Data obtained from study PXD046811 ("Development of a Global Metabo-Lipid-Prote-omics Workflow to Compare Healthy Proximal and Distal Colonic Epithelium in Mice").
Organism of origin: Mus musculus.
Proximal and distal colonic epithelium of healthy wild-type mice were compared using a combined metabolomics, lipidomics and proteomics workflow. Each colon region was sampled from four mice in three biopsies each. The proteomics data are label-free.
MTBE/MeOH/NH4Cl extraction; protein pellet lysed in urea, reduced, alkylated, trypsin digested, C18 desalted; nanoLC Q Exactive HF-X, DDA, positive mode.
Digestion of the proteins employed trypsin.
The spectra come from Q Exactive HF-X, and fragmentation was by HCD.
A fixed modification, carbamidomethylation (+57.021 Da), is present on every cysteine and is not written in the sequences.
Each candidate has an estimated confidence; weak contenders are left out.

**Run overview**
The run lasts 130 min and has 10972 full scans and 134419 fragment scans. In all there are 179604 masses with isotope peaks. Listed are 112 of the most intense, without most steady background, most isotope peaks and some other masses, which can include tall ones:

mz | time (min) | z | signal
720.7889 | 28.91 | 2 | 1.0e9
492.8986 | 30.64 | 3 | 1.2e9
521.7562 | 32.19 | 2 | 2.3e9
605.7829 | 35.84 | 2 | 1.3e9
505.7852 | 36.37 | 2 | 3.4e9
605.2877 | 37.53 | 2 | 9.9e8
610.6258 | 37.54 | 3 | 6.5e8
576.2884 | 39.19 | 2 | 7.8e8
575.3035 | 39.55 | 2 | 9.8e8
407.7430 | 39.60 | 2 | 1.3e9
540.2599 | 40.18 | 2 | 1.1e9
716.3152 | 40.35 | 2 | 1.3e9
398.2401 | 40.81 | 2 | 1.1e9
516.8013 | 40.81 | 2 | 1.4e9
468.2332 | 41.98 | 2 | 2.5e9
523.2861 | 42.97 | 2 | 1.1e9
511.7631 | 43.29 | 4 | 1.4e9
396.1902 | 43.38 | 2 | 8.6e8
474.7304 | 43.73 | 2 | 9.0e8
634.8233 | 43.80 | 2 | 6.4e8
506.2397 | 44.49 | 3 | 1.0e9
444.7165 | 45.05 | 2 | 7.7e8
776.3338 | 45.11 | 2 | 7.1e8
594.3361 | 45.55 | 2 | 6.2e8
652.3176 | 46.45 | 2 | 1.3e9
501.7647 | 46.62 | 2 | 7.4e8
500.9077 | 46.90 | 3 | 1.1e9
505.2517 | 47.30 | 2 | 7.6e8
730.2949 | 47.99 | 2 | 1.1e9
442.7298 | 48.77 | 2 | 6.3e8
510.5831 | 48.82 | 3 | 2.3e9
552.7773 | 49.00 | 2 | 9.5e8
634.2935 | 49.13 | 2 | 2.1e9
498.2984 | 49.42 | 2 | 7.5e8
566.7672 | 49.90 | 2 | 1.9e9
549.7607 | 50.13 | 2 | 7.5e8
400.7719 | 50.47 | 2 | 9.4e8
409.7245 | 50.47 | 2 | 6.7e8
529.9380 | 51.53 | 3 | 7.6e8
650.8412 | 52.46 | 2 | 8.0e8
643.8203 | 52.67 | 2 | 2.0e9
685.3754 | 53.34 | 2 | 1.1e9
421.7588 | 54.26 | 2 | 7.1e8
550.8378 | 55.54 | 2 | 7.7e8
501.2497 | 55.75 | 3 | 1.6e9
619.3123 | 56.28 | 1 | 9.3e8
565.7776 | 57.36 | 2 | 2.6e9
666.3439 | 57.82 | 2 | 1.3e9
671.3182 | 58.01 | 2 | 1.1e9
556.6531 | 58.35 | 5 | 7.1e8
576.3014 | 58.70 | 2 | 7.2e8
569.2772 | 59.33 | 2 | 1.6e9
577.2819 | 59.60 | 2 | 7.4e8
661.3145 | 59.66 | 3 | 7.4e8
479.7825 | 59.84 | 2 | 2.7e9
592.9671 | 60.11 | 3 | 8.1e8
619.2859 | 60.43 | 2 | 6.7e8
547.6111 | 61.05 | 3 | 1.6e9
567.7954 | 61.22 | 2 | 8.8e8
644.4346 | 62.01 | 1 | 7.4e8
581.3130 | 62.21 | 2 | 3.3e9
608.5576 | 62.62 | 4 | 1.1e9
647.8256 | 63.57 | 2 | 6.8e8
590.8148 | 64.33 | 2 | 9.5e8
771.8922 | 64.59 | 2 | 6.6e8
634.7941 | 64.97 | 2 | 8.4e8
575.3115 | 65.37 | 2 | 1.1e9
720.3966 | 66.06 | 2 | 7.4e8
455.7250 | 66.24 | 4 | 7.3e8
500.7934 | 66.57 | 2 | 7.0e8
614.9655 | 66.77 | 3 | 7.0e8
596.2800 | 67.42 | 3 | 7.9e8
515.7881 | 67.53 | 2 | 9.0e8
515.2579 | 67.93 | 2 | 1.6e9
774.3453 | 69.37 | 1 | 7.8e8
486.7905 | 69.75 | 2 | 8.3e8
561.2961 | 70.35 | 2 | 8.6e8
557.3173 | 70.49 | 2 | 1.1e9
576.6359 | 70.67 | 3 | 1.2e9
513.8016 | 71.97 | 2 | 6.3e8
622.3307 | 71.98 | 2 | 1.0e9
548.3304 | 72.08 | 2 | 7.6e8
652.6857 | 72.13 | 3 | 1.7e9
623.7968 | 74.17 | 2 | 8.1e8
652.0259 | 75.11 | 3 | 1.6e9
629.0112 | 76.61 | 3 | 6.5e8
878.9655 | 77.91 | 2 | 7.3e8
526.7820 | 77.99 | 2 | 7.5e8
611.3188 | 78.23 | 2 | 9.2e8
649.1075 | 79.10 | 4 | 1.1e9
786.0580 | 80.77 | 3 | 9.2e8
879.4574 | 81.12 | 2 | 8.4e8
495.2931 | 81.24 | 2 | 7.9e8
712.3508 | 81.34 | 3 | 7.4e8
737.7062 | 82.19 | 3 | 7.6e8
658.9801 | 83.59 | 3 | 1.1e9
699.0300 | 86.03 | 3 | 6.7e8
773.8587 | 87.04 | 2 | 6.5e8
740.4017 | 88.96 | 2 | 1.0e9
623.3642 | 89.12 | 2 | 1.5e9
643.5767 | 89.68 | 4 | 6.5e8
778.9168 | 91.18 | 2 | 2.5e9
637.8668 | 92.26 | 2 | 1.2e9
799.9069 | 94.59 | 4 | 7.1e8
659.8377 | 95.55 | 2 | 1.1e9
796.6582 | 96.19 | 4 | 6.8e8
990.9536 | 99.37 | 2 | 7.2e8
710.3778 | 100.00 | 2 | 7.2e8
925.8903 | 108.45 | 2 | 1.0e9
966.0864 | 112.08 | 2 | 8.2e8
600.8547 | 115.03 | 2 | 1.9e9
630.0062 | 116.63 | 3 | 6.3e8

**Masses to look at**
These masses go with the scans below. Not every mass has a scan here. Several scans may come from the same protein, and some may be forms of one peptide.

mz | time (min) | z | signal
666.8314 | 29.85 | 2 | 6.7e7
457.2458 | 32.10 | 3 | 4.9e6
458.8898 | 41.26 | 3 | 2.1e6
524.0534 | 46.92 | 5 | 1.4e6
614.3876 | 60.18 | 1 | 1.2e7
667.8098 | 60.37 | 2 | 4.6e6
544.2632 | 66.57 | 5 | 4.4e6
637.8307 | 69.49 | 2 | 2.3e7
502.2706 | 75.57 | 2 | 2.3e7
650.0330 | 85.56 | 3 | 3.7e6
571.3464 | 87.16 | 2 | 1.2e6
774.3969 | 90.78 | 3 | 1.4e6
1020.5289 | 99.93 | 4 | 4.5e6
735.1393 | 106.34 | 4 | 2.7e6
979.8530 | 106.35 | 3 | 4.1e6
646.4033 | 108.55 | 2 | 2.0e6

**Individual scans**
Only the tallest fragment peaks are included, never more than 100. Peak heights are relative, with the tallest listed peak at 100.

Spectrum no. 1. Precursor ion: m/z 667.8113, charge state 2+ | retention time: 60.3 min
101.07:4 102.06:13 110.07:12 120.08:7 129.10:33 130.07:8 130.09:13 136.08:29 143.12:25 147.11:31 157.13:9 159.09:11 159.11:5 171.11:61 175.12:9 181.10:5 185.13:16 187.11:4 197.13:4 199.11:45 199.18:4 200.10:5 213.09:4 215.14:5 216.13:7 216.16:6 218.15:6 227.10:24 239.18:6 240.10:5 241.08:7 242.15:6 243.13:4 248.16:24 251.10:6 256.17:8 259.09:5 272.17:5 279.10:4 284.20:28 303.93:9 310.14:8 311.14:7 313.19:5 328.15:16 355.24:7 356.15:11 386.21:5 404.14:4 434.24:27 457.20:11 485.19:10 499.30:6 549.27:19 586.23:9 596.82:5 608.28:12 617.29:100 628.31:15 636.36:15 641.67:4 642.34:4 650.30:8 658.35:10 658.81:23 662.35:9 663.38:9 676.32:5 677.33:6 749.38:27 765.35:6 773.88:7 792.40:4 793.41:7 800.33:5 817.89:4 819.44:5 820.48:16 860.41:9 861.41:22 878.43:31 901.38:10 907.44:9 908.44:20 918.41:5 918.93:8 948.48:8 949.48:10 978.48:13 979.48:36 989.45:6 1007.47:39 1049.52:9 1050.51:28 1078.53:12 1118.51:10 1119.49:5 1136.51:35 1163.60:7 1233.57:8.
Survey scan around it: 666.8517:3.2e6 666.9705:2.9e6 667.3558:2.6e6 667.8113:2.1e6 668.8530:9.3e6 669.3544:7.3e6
Candidate sequences:
- TPEEESIDWTK	0.99
Annotation: {"y(10)^2": 617.29, "a(2)": 171.11, "b(2)": 199.11, "y(8)": 1007.47, "y(9)": 1136.51, "y(1)-H2O": 129.10, "y(7)": 878.43, "y(1)": 147.11, "y(3)": 434.24, "y(6)": 749.38, "PE internal": 227.10, "y(2)": 248.16, "precursor-H2O^2": 658.81, "y(7)-NH3": 861.41, "y(4)": 549.27, "b(3)": 328.15, "Imm-E": 102.06, "y(1)-NH3": 130.09, "y(10)-H2O^2": 608.28, "Imm-W": 159.09, "PEE internal": 356.15, "b(4)": 457.20, "y(9)-H2O": 1118.51, "b(8)": 901.38, "PEEE internal": 485.19, "y(7)-H2O": 860.41, "y(5)": 662.35, "b(5)": 586.23, "y(10)": 1233.57, "b(3)-H2O": 310.14, "EE-H2O internal": 241.08, "y(8)-H2O": 989.45, "b(2)-H2O": 181.10, "EE internal": 259.09, "y(9)-NH3": 1119.49}
Probable co-eluting peptide: GILAADESTGSIAK, 2+, precursor 666.85. Ions: y(2) 218.15, b(3) 284.20, b(4) 355.24, y(9) 907.44, y(10) 978.48

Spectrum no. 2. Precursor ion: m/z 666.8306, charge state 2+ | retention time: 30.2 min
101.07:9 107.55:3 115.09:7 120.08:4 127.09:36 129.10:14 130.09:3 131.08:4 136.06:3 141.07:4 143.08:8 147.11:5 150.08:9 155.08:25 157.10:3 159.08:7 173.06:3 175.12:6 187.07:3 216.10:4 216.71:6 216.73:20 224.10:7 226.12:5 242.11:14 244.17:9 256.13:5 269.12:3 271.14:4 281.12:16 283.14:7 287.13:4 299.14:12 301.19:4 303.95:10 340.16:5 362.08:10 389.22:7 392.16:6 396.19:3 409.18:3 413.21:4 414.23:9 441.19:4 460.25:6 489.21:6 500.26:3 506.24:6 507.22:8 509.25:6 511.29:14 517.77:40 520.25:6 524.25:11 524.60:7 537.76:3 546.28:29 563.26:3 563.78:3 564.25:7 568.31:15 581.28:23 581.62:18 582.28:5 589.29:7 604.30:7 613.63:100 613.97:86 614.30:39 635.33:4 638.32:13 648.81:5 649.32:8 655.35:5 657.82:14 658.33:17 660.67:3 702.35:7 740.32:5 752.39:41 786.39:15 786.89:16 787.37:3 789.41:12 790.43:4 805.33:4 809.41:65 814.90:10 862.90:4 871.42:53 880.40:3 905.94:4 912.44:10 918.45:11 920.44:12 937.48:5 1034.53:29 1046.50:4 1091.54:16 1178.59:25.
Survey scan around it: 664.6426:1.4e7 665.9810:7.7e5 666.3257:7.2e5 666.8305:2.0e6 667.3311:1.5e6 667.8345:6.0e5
Candidate sequences:
- AAGSQESLEAGNAK	0.80
Annotation: {"precursor-H2O^2+i": 658.33, "precursor-H2O^2": 657.82, "y(1)-H2O": 129.10, "y(8)": 789.41, "y(9)": 918.45, "Imm-Q": 101.07, "b(2)": 143.08, "y(4)": 389.22, "y(6)": 589.29, "a(2)": 115.09, "y(5)": 460.25, "y(1)": 147.11, "y(10)": 1046.50, "b(4)": 287.13, "b(4)-H2O": 269.12, "y(1)-NH3": 130.09}

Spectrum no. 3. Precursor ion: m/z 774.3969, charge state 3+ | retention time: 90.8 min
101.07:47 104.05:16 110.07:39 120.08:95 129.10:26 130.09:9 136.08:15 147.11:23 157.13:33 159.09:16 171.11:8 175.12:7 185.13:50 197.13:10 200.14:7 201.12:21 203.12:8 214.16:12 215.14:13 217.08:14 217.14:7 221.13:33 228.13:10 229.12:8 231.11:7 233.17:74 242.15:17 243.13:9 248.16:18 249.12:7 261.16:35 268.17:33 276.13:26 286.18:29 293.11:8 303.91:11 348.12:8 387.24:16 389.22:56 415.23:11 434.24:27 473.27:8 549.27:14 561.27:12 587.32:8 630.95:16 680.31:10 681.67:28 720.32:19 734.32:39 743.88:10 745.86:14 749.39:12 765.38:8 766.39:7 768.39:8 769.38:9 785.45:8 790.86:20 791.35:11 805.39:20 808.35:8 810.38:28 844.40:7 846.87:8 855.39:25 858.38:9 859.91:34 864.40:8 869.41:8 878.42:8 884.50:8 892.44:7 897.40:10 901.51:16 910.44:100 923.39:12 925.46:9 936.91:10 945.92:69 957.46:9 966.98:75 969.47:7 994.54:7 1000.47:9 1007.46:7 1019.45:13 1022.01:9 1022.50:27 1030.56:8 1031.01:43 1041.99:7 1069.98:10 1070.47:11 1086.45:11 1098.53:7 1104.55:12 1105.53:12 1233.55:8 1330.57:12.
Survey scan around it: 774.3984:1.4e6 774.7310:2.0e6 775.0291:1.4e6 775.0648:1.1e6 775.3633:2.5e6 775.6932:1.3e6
Compared with scan 1, the neutral mass is about 986.56 Da heavier. The peaks in common include that scan's y(1), y(2), y(3), y(4), y(6), y(7) and y(8).
Candidate sequences:
- LFQLTVERTPEEESIDWTK	0.99
Annotation: {"y(15)^2": 910.44, "Imm-F": 120.08, "y(16)^2": 966.98, "a(2)": 233.17, "b(3)": 389.22, "Imm-Q": 101.07, "y(17)^2": 1031.01, "b(2)": 261.16, "y(14)^2": 859.91, "y(13)^2": 810.38, "y(3)": 434.24, "y(17)-NH3^2": 1022.50, "y(1)-H2O": 129.10, "y(1)": 147.11, "y(2)": 248.16, "Imm-W": 159.09, "y(4)": 549.27, "y(12)^2": 745.86, "y(18)^2": 1104.55, "y(6)": 749.39, "y(1)-NH3": 130.09, "y(17)-H2O^2": 1022.01, "y(7)": 878.42, "precursor-H2O^3": 768.39, "y(8)": 1007.46}

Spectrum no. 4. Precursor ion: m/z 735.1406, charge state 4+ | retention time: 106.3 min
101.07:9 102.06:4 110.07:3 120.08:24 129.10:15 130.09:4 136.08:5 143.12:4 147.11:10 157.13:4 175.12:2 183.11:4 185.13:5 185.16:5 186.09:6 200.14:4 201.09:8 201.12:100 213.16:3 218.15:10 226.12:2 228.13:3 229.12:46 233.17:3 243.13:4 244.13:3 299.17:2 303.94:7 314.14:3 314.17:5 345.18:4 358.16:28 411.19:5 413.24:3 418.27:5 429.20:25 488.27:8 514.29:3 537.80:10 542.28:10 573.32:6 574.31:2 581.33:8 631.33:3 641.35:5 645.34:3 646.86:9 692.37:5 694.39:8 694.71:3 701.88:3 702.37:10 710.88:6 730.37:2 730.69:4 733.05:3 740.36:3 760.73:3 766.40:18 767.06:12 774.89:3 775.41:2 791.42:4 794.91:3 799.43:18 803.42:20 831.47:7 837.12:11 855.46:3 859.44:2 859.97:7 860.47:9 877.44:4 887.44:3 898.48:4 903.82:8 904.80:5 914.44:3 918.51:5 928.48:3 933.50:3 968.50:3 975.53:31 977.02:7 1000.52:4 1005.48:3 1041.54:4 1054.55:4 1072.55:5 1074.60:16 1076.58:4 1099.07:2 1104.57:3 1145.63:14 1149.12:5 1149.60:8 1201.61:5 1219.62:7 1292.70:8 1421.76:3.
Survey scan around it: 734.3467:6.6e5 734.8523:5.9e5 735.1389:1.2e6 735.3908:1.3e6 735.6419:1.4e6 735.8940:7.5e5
Candidate sequences:
- DLEALVTDKSFIGQQFAVGSHIYSIAK	0.99
Annotation: {"a(2)": 201.12, "b(2)": 229.12, "y(9)": 975.53, "b(3)": 358.16, "b(4)": 429.20, "Imm-F": 120.08, "y(15)^2": 803.42, "y(22)^3": 799.43, "y(21)^3": 766.40, "y(10)": 1074.60, "y(1)-H2O": 129.10, "y(11)": 1145.63, "y(23)^3": 837.12, "y(1)": 147.11, "b(5)": 542.28, "y(2)": 218.15, "y(13)-NH3^2": 702.37, "y(10)^2": 537.80, "y(12)^2": 646.86, "y(16)^2+i": 860.47, "Imm-Q": 101.07, "y(5)": 581.33, "y(25)^3": 903.82, "EA internal": 201.09, "y(9)^2": 488.27, "y(12)": 1292.70, "y(18)^2": 977.02, "y(7)": 831.47, "y(16)^2": 859.97, "b(11)": 1219.62, "y(13)^2": 710.88, "y(11)^2": 573.32, "GQ internal": 186.09, "AL internal": 185.13, "b(11)-H2O": 1201.61, "y(8)": 918.51, "b(6)": 641.35, "LEA internal": 314.17, "b(4)-H2O": 411.19, "y(4)": 418.27, "Imm-Y": 136.08, "b(10)": 1072.55, "LV-CO internal": 185.16, "b(10)-H2O": 1054.55, "AL-CO internal": 157.13, "TDK internal": 345.18, "y(1)-NH3": 130.09, "Imm-E": 102.06, "LE internal": 243.13, "y(2)-H2O": 200.14, "EALV internal": 413.24, "AVG internal": 228.13, "y(17)^2": 933.50, "LV internal": 213.16, "y(15)-NH3^2": 794.91, "DK internal": 244.13, "Imm-H": 110.07, "a(5)": 514.29, "b(9)-NH3": 968.50, "y(13)-H2O^2": 701.88, "IGQ internal": 299.17}

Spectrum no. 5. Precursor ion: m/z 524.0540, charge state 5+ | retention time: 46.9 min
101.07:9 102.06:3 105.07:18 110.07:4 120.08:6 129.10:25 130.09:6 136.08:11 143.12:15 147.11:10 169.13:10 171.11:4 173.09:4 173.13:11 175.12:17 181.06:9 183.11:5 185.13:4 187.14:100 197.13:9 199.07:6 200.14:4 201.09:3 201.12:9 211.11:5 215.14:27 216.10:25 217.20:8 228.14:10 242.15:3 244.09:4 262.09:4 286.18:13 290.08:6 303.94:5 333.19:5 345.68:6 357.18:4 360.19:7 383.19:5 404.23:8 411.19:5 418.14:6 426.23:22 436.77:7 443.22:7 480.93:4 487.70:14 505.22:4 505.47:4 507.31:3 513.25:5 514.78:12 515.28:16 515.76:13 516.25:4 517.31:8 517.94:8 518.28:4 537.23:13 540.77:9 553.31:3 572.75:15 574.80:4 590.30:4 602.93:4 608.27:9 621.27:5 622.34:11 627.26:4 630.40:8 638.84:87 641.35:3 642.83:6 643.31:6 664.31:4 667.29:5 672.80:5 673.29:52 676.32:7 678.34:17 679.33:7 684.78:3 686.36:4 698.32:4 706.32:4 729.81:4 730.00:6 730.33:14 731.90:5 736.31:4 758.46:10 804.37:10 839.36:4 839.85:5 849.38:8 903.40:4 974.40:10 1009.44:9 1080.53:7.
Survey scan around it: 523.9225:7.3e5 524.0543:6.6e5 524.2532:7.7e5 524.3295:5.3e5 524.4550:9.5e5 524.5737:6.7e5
Candidate sequences:
- TITIAVPDKATHDGSSCGDDRNSAK	0.90
Annotation: {"a(2)": 187.14, "y(19)^3": 673.29, "b(2)": 215.14, "y(1)-H2O": 129.10, "y(21)^3+i": 730.33, "TIA internal": 286.18, "y(1)": 147.11, "b(2)-H2O": 197.13, "y(2)-NH3": 201.12, "y(19)^2": 1009.44, "y(21)^3": 730.00, "y(6)^2": 345.68, "y(1)-NH3": 130.09, "AVPD internal": 383.19, "y(16)^2": 839.36, "y(12)^2": 627.26, "y(2)-H2O": 200.14, "y(17)^2": 903.40, "Imm-H": 110.07, "y(20)^3": 706.32, "y(13)^2": 684.78}

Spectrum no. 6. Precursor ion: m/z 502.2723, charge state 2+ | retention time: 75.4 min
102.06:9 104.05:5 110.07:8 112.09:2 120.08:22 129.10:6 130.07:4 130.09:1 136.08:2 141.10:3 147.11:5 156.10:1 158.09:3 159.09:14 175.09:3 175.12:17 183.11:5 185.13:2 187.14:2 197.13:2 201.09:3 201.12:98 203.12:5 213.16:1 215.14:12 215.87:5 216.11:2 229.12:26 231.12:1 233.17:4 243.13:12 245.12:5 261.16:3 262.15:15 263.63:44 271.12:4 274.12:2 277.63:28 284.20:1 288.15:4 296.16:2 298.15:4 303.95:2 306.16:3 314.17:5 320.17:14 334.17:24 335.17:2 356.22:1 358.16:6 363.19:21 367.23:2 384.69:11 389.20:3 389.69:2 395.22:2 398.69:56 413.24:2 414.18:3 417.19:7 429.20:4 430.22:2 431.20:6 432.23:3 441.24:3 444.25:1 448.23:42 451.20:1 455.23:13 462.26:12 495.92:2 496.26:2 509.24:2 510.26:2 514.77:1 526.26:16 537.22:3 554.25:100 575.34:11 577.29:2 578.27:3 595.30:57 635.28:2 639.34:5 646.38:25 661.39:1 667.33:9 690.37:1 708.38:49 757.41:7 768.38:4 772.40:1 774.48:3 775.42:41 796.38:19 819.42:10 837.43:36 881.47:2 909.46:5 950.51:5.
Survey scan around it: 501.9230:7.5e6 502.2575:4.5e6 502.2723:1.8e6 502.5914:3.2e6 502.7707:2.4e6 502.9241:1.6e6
Against scan 4, this peptide measures about 1934.00 Da lighter. Shared peaks include scan 4's b(2), b(3), b(4) and y(1).
Candidate sequences:
- DLEALVTDK	0.90
Annotation: {"a(2)": 201.12, "y(7)": 775.42, "b(2)": 229.12, "y(6)": 646.38, "y(3)": 363.19, "y(4)": 462.26, "y(5)": 575.34, "Imm-E": 102.06, "y(7)-H2O": 757.41, "y(1)-H2O": 129.10, "b(3)": 358.16, "LEA internal": 314.17, "y(1)": 147.11, "b(4)": 429.20, "LEA-H2O internal": 296.16, "EALV internal": 413.24, "ALV internal": 284.20, "y(4)-H2O": 444.25, "y(1)-NH3": 130.09}
Probable co-eluting peptide: MREHLELFWSR, 3+, precursor 501.92. Ions: y(1) 175.12, y(2) 262.15, b(2) 288.15, b(3) 417.19, y(3) 448.23, b(4) 554.25, y(4) 595.30, b(5) 667.33, y(5) 708.38, b(6) 796.38, y(6) 837.43, b(7) 909.46, y(7) 950.51

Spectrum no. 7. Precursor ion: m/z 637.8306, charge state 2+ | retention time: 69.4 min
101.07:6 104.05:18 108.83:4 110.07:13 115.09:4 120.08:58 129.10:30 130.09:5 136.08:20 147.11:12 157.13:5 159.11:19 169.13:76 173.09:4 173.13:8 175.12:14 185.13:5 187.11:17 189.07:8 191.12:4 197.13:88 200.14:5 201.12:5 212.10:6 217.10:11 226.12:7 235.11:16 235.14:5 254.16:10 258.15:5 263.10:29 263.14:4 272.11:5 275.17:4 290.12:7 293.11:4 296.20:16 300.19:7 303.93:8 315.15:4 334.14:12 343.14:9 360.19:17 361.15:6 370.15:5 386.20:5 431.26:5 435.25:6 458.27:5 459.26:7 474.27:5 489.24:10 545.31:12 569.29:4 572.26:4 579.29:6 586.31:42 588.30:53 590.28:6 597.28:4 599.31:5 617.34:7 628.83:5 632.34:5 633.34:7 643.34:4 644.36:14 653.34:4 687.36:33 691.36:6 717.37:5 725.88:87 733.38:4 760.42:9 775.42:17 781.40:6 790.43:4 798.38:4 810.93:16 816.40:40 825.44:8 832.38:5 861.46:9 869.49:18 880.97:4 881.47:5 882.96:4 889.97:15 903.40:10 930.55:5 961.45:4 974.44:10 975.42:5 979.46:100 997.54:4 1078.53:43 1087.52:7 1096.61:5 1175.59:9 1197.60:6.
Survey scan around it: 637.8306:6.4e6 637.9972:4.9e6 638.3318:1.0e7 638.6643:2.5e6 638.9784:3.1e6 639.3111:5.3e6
Candidate sequences:
- VPVYETPAGWR	0.99
Annotation: {"y(8)": 979.46, "b(2)": 197.13, "a(2)": 169.13, "y(9)": 1078.53, "y(5)": 586.31, "y(7)": 816.40, "y(6)": 687.36, "Imm-Y": 136.08, "PVY internal": 360.19, "b(3)": 296.20, "y(1)": 175.12, "PVYE internal": 489.24, "y(10)": 1175.59, "PAG internal": 226.12, "b(4)": 459.26, "y(10)-H2O^2": 579.29, "PVYET internal": 590.28, "a(4)": 431.26, "precursor-H2O^2": 628.83, "VY-CO internal": 235.14, "y(8)-H2O": 961.45, "YE internal": 293.11, "AGW internal": 315.15, "VY internal": 263.14, "y(5)-NH3": 569.29, "y(7)-H2O": 798.38}
Probable co-eluting peptide: FDALTMHVQPQVAAQQK, 3+, precursor 638.00. Ions: y(1) 147.11, b(2) 263.10, y(2) 275.17, b(3) 334.14, y(4) 474.27, y(5) 545.31, y(8) 869.49, y(9) 997.54, y(10) 1096.61

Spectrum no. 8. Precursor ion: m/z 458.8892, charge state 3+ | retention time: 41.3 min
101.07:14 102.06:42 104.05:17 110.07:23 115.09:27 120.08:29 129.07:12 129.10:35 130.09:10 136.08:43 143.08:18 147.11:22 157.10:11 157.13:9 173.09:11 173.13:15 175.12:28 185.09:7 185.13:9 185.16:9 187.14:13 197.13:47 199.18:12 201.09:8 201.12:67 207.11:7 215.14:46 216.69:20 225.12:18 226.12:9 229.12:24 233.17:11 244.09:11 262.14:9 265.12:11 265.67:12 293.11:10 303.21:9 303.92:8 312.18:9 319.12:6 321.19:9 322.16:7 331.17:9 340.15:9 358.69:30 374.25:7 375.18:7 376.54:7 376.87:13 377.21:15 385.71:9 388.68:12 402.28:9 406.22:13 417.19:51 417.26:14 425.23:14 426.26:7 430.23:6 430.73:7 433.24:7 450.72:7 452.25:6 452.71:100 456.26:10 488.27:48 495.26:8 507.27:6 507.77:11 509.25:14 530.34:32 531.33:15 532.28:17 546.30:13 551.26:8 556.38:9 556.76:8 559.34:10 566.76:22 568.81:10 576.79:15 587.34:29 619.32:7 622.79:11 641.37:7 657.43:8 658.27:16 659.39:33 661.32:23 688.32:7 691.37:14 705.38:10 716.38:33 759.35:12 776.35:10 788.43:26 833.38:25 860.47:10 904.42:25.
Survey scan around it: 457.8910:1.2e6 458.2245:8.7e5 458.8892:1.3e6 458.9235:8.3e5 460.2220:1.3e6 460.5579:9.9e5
Candidate sequences:
- ELDIAGDEDNRK	0.99
Annotation: {"y(8)^2": 452.71, "y(7)^2": 417.19, "a(2)": 215.14, "a(1)": 102.06, "y(1)-H2O": 129.10, "y(7)": 833.38, "y(8)": 904.42, "y(5)": 661.32, "y(10)^2": 566.76, "y(1)": 147.11, "b(2)-H2O": 225.12, "y(4)": 532.28, "y(9)^2": 509.25, "y(3)": 417.26, "y(6)^2": 388.68, "AGD internal": 244.09, "y(6)": 776.35, "y(1)-NH3": 130.09, "b(3)-H2O": 340.15, "y(2)": 303.21, "y(5)^2": 331.17, "y(5)-H2O^2": 322.16}
Probable co-eluting peptide: RMSLVEEGAVKR, 3+, precursor 458.92. Ions: y(1) 175.12, b(3) 375.18, y(3) 402.28, b(4) 488.27, y(5) 530.34, b(5) 587.34, y(6) 659.39, b(6) 716.38, y(7) 788.43

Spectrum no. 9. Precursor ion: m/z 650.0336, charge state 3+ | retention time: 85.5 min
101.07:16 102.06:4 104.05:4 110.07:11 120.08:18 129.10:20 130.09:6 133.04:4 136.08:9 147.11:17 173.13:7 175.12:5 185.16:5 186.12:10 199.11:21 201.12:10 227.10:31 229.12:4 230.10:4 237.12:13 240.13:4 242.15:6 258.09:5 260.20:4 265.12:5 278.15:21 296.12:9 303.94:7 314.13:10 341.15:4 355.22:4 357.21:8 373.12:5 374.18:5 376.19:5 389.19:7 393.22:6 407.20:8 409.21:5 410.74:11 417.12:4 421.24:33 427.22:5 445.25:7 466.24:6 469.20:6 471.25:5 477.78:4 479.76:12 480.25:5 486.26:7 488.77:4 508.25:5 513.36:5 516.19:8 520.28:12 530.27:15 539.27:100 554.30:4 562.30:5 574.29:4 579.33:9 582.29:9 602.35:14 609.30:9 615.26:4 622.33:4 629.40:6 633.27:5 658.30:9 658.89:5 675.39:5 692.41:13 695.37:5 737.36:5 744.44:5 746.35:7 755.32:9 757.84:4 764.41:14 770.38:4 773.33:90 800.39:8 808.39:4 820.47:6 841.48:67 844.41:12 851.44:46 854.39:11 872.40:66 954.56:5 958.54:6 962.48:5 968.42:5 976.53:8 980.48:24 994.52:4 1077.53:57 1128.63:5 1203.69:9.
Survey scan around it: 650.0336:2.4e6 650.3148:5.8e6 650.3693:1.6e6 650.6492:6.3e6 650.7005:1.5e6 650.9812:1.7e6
Candidate sequences:
- QSHLLLQSSLPDQQLLK	0.99
Annotation: {"y(7)": 841.48, "y(7)^2": 421.24, "y(1)-H2O": 129.10, "y(1)": 147.11, "a(1)": 101.07, "b(6)": 692.41, "b(7)^2": 410.74, "Imm-H": 110.07, "b(5)": 579.33, "PDQQL internal": 582.29, "b(9)-H2O": 976.53, "b(8)-H2O^2": 445.25, "PDQQ internal": 469.20, "b(7)": 820.47, "y(5)": 629.40, "b(4)": 466.24, "y(1)-NH3": 130.09, "PDQQLL internal": 695.37, "y(8)": 954.56, "b(5)-NH3": 562.30, "b(6)-NH3": 675.39, "y(10)": 1128.63, "PDQ internal": 341.15, "b(9)-H2O^2": 488.77, "y(8)^2": 477.78, "y(2)": 260.20, "b(9)": 994.52}
Probable co-eluting peptide: KEVEGDDVPESIMLEMK, 3+, precursor 650.31. Ions: y(2) 278.15, b(3) 357.21, y(3) 407.20, b(4) 486.26, y(4) 520.28, b(6) 658.30, y(6) 764.41, b(7) 773.33, y(7) 851.44, b(8) 872.40, y(8) 980.48, y(9) 1077.53

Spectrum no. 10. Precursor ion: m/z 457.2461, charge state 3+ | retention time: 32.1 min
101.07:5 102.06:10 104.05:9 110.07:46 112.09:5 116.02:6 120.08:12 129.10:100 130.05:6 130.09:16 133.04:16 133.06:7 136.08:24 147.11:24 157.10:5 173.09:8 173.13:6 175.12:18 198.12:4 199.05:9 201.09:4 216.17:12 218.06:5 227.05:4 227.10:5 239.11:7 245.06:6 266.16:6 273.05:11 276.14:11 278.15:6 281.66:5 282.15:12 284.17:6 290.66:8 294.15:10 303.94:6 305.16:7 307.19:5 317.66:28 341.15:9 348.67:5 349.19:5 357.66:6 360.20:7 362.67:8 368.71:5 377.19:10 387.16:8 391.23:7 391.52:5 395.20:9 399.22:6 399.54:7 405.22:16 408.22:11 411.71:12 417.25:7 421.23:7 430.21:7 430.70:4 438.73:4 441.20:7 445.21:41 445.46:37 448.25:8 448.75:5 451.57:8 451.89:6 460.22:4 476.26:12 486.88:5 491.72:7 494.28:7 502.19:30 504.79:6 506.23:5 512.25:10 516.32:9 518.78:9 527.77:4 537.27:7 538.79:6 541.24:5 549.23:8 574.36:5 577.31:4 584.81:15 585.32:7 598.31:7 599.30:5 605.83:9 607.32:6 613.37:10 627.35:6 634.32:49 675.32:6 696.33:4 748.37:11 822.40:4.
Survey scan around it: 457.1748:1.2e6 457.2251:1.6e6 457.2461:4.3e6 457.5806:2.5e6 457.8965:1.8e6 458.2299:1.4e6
Candidate sequences:
- GVHTVKNPENFK	0.99
Annotation: {"a(2)": 129.10, "y(5)": 634.32, "Imm-H": 110.07, "y(5)^2": 317.66, "y(1)": 147.11, "y(10)^3": 405.22, "y(1)-NH3": 130.09, "b(5)-H2O": 476.26, "Imm-F": 120.08, "b(3)-H2O": 276.14, "y(3)": 408.22, "y(6)": 748.37, "Imm-E": 102.06, "b(3)": 294.15, "b(4)-H2O": 377.19, "b(4)": 395.20, "NPE internal": 341.15, "precursor-NH3^3": 451.57, "y(10)-H2O^2": 598.31, "y(4)": 537.27, "b(5)": 494.28, "b(7)-NH3^2": 360.20, "a(3)": 266.16, "y(10)^2": 607.32, "y(9)^2": 538.79, "b(7)^2": 368.71, "b(2)": 157.10, "y(7)^2": 438.73}

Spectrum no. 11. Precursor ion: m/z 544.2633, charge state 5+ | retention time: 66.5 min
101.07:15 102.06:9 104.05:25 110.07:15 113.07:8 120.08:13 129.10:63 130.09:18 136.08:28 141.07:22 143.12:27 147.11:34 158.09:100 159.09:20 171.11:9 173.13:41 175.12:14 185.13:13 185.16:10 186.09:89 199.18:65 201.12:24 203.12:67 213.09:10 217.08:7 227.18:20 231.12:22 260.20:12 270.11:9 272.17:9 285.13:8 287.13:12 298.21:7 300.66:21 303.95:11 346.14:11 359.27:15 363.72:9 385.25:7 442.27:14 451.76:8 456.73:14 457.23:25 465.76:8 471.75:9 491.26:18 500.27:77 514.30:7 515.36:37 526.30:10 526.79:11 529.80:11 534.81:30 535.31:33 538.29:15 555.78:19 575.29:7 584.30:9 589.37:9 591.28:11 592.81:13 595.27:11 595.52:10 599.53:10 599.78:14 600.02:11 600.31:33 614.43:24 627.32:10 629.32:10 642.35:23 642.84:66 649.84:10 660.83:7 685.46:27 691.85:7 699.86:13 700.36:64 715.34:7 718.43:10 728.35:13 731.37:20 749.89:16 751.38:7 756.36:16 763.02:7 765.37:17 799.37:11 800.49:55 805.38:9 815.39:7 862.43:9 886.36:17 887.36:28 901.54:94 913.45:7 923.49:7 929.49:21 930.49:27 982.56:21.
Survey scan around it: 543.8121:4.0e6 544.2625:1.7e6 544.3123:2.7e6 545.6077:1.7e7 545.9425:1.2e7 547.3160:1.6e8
Candidate sequences: unknown
Part of the spectrum fits: NATDAVGVVLK, 2+, precursor 543.81. Ions: y(1) 147.11, b(2) 186.09, y(2) 260.20, b(3) 287.13, y(3) 359.27, y(5) 515.36, y(6) 614.43, y(7) 685.46, y(8) 800.49, y(9) 901.54

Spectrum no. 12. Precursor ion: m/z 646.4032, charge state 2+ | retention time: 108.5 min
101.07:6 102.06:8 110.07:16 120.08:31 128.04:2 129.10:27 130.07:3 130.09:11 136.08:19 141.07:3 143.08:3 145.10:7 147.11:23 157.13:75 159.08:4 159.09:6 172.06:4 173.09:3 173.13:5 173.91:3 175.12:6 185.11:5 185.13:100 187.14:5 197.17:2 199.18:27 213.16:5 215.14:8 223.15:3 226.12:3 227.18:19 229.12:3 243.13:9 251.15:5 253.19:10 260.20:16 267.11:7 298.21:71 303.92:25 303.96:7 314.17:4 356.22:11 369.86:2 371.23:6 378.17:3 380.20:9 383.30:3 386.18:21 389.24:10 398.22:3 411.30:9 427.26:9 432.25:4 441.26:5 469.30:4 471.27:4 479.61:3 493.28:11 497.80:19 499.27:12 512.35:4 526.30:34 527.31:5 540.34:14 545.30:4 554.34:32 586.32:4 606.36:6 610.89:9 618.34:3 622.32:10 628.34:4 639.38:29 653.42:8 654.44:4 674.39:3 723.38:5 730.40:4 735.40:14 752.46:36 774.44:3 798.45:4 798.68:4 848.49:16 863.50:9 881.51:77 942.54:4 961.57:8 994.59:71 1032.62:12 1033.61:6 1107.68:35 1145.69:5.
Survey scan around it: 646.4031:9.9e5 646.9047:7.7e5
Candidate sequences:
- ALLLEILHEIK	0.99
Annotation: {"b(2)": 185.13, "y(7)": 881.51, "a(2)": 157.13, "y(8)": 994.59, "b(3)": 298.21, "y(6)": 752.46, "y(9)": 1107.68, "y(4)": 526.30, "y(9)^2": 554.34, "y(5)": 639.38, "y(1)-H2O": 129.10, "LL-CO internal": 199.18, "y(1)": 147.11, "y(8)^2": 497.80, "LL internal": 227.18, "y(2)": 260.20, "Imm-H": 110.07, "b(5)": 540.34, "b(9)": 1032.62, "LLE internal": 356.22, "EILH internal": 493.28, "y(1)-NH3": 130.09, "y(3)": 389.24, "LE internal": 243.13, "y(10)^2": 610.89, "LHE internal": 380.20, "b(4)": 411.30, "y(7)-H2O": 863.50, "Imm-E": 102.06, "b(6)": 653.42, "LE-CO internal": 215.14, "HE internal": 267.11, "y(3)-H2O": 371.23, "b(10)": 1145.69, "LH internal": 251.15, "y(7)^2": 441.26, "y(7)-H2O^2": 432.25, "LLLE internal": 469.30, "a(4)": 383.30, "LH-CO internal": 223.15}

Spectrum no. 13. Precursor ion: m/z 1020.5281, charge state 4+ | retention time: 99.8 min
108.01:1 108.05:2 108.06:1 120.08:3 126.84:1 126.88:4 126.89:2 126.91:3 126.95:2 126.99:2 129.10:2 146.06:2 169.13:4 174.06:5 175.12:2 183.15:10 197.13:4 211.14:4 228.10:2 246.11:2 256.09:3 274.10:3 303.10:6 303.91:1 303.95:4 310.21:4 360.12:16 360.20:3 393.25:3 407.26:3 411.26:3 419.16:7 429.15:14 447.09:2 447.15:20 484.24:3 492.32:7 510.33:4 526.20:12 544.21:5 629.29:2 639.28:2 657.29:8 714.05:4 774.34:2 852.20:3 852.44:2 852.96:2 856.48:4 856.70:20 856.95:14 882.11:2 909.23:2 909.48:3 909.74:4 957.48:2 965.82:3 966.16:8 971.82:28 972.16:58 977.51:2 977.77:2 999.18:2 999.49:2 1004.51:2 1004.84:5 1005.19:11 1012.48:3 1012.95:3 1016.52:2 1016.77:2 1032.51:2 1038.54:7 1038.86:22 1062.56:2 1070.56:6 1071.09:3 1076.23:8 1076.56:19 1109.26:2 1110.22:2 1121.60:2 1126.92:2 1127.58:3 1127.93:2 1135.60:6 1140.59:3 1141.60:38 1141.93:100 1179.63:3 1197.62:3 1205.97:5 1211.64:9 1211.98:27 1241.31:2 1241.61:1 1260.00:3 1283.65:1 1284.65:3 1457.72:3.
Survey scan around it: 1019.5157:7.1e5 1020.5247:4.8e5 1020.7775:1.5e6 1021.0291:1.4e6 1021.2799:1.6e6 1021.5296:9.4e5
Candidate sequences:
- (ac)-MEGSPIPVLTVPTAPYEDQRPTGGGGLRRPTGLFEGQR	0.90
Annotation: {"y(32)^3+i": 1141.93, "y(27)^3+i": 972.16, "y(32)^3": 1141.60, "y(27)^3": 971.82, "y(34)^3+i": 1211.98, "y(29)^3+i": 1038.86, "b(4)": 447.15, "y(30)^3+i": 1076.56, "b(3)": 360.12, "b(4)-H2O": 429.15, "b(5)-H2O": 526.20, "y(34)^3": 1211.64, "b(6)": 657.29, "y(30)^3": 1076.23, "y(29)^3": 1038.54, "a(4)": 419.16, "b(2)": 303.10, "b(5)": 544.21, "b(1)": 174.06, "y(28)^3": 1004.84, "IPV internal": 310.21, "PVLTV internal": 510.33, "y(20)^3": 714.05, "EGS internal": 274.10, "b(34)^3": 1197.62, "PVLT internal": 411.26, "y(3)": 360.20, "Imm-F": 120.08, "PIPV internal": 407.26, "EGS-H2O internal": 256.09, "y(24)^3": 882.11, "a(6)": 629.29, "y(31)^3": 1109.26, "a(1)": 146.06, "y(1)": 175.12, "y(9)": 1004.51, "b(6)-H2O": 639.28}

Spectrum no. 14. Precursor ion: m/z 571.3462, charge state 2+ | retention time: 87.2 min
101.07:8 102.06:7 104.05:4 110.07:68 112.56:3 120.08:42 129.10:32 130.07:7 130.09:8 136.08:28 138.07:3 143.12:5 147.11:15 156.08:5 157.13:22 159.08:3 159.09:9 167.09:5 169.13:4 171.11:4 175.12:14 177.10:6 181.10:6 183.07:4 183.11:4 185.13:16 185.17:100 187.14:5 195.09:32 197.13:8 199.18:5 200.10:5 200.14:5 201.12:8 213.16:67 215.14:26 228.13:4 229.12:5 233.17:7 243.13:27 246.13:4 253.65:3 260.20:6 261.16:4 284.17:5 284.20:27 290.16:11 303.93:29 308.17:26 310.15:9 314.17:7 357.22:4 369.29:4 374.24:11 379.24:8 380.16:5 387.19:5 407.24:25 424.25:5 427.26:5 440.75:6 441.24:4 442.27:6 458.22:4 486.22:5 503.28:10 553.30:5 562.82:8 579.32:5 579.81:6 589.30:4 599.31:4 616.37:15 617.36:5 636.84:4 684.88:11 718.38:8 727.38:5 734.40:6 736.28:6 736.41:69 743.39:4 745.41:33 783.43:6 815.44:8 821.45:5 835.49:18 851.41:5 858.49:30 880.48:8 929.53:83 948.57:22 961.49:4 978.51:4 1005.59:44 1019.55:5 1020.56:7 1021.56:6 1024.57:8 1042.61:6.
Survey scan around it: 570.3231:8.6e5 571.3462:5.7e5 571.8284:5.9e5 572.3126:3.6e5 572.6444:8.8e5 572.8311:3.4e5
Candidate sequences:
- VLAIELENLK	0.99
Annotation: {"a(2)": 185.17, "y(8)": 929.53, "b(2)": 213.16, "y(6)": 745.41, "y(1)-H2O": 129.10, "y(7)": 858.49, "b(3)": 284.20, "y(1)": 147.11, "y(5)": 616.37, "y(3)": 374.24, "y(4)": 503.28, "y(1)-NH3": 130.09, "Imm-E": 102.06, "AIE internal": 314.17, "y(2)": 260.20, "y(9)": 1042.61, "LAIE internal": 427.26, "ELEN internal": 486.22, "y(3)-NH3": 357.22}

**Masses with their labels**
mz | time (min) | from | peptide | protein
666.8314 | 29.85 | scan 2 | AAGSQESLEAGNAK (uncertain) | Pds5a, if the peptide is right
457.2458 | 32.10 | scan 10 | GVHTVKNPENFK | Lamp2
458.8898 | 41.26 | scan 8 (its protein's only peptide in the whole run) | ELDIAGDEDNRK | Sh3bgr (rests on one peptide)
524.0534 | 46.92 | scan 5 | TITIAVPDKATHDGSSCGDDRNSAK | Lamp2
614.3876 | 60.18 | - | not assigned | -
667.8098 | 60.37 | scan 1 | TPEEESIDWTK | Lman2
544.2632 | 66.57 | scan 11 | not assigned | -
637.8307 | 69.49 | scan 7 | VPVYETPAGWR | Pgm5
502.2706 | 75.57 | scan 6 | DLEALVTDK | Pgm5
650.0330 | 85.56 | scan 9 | QSHLLLQSSLPDQQLLK | Shtn1
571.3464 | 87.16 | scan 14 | VLAIELENLK | Shtn1
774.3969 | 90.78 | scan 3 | LFQLTVERTPEEESIDWTK | Lman2
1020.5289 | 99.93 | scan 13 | (ac)-MEGSPIPVLTVPTAPYEDQRPTGGGGLRRPTGLFEGQR | Pgm5
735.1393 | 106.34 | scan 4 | DLEALVTDKSFIGQQFAVGSHIYSIAK | Pgm5
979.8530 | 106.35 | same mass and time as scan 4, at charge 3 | DLEALVTDKSFIGQQFAVGSHIYSIAK | Pgm5
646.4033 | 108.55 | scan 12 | ALLLEILHEIK | Ero1a

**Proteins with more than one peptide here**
- Scans 1 and 3: 2 peptides of Vesicular integral-membrane protein VIP36 (Lman2, Q9DBH5). These scans cover residues 275-293 of its 358 residues.
- Scans 4, 6, 7 and 13: 4 peptides of Phosphoglucomutase-like protein 5 (Pgm5, Q8BZF8). These scans cover residues 1-38, 355-365 and 449-475 of its 567 residues.
- Scans 5 and 10: 2 peptides of Lysosome-associated membrane glycoprotein 2 (Lamp2, P17047). These scans cover residues 59-83 and 129-140 of its 415 residues.
- Scans 9 and 14: 2 peptides of Shootin-1 (Shtn1, Q8K2Q9). These scans cover residues 160-169 and 248-264 of its 631 residues.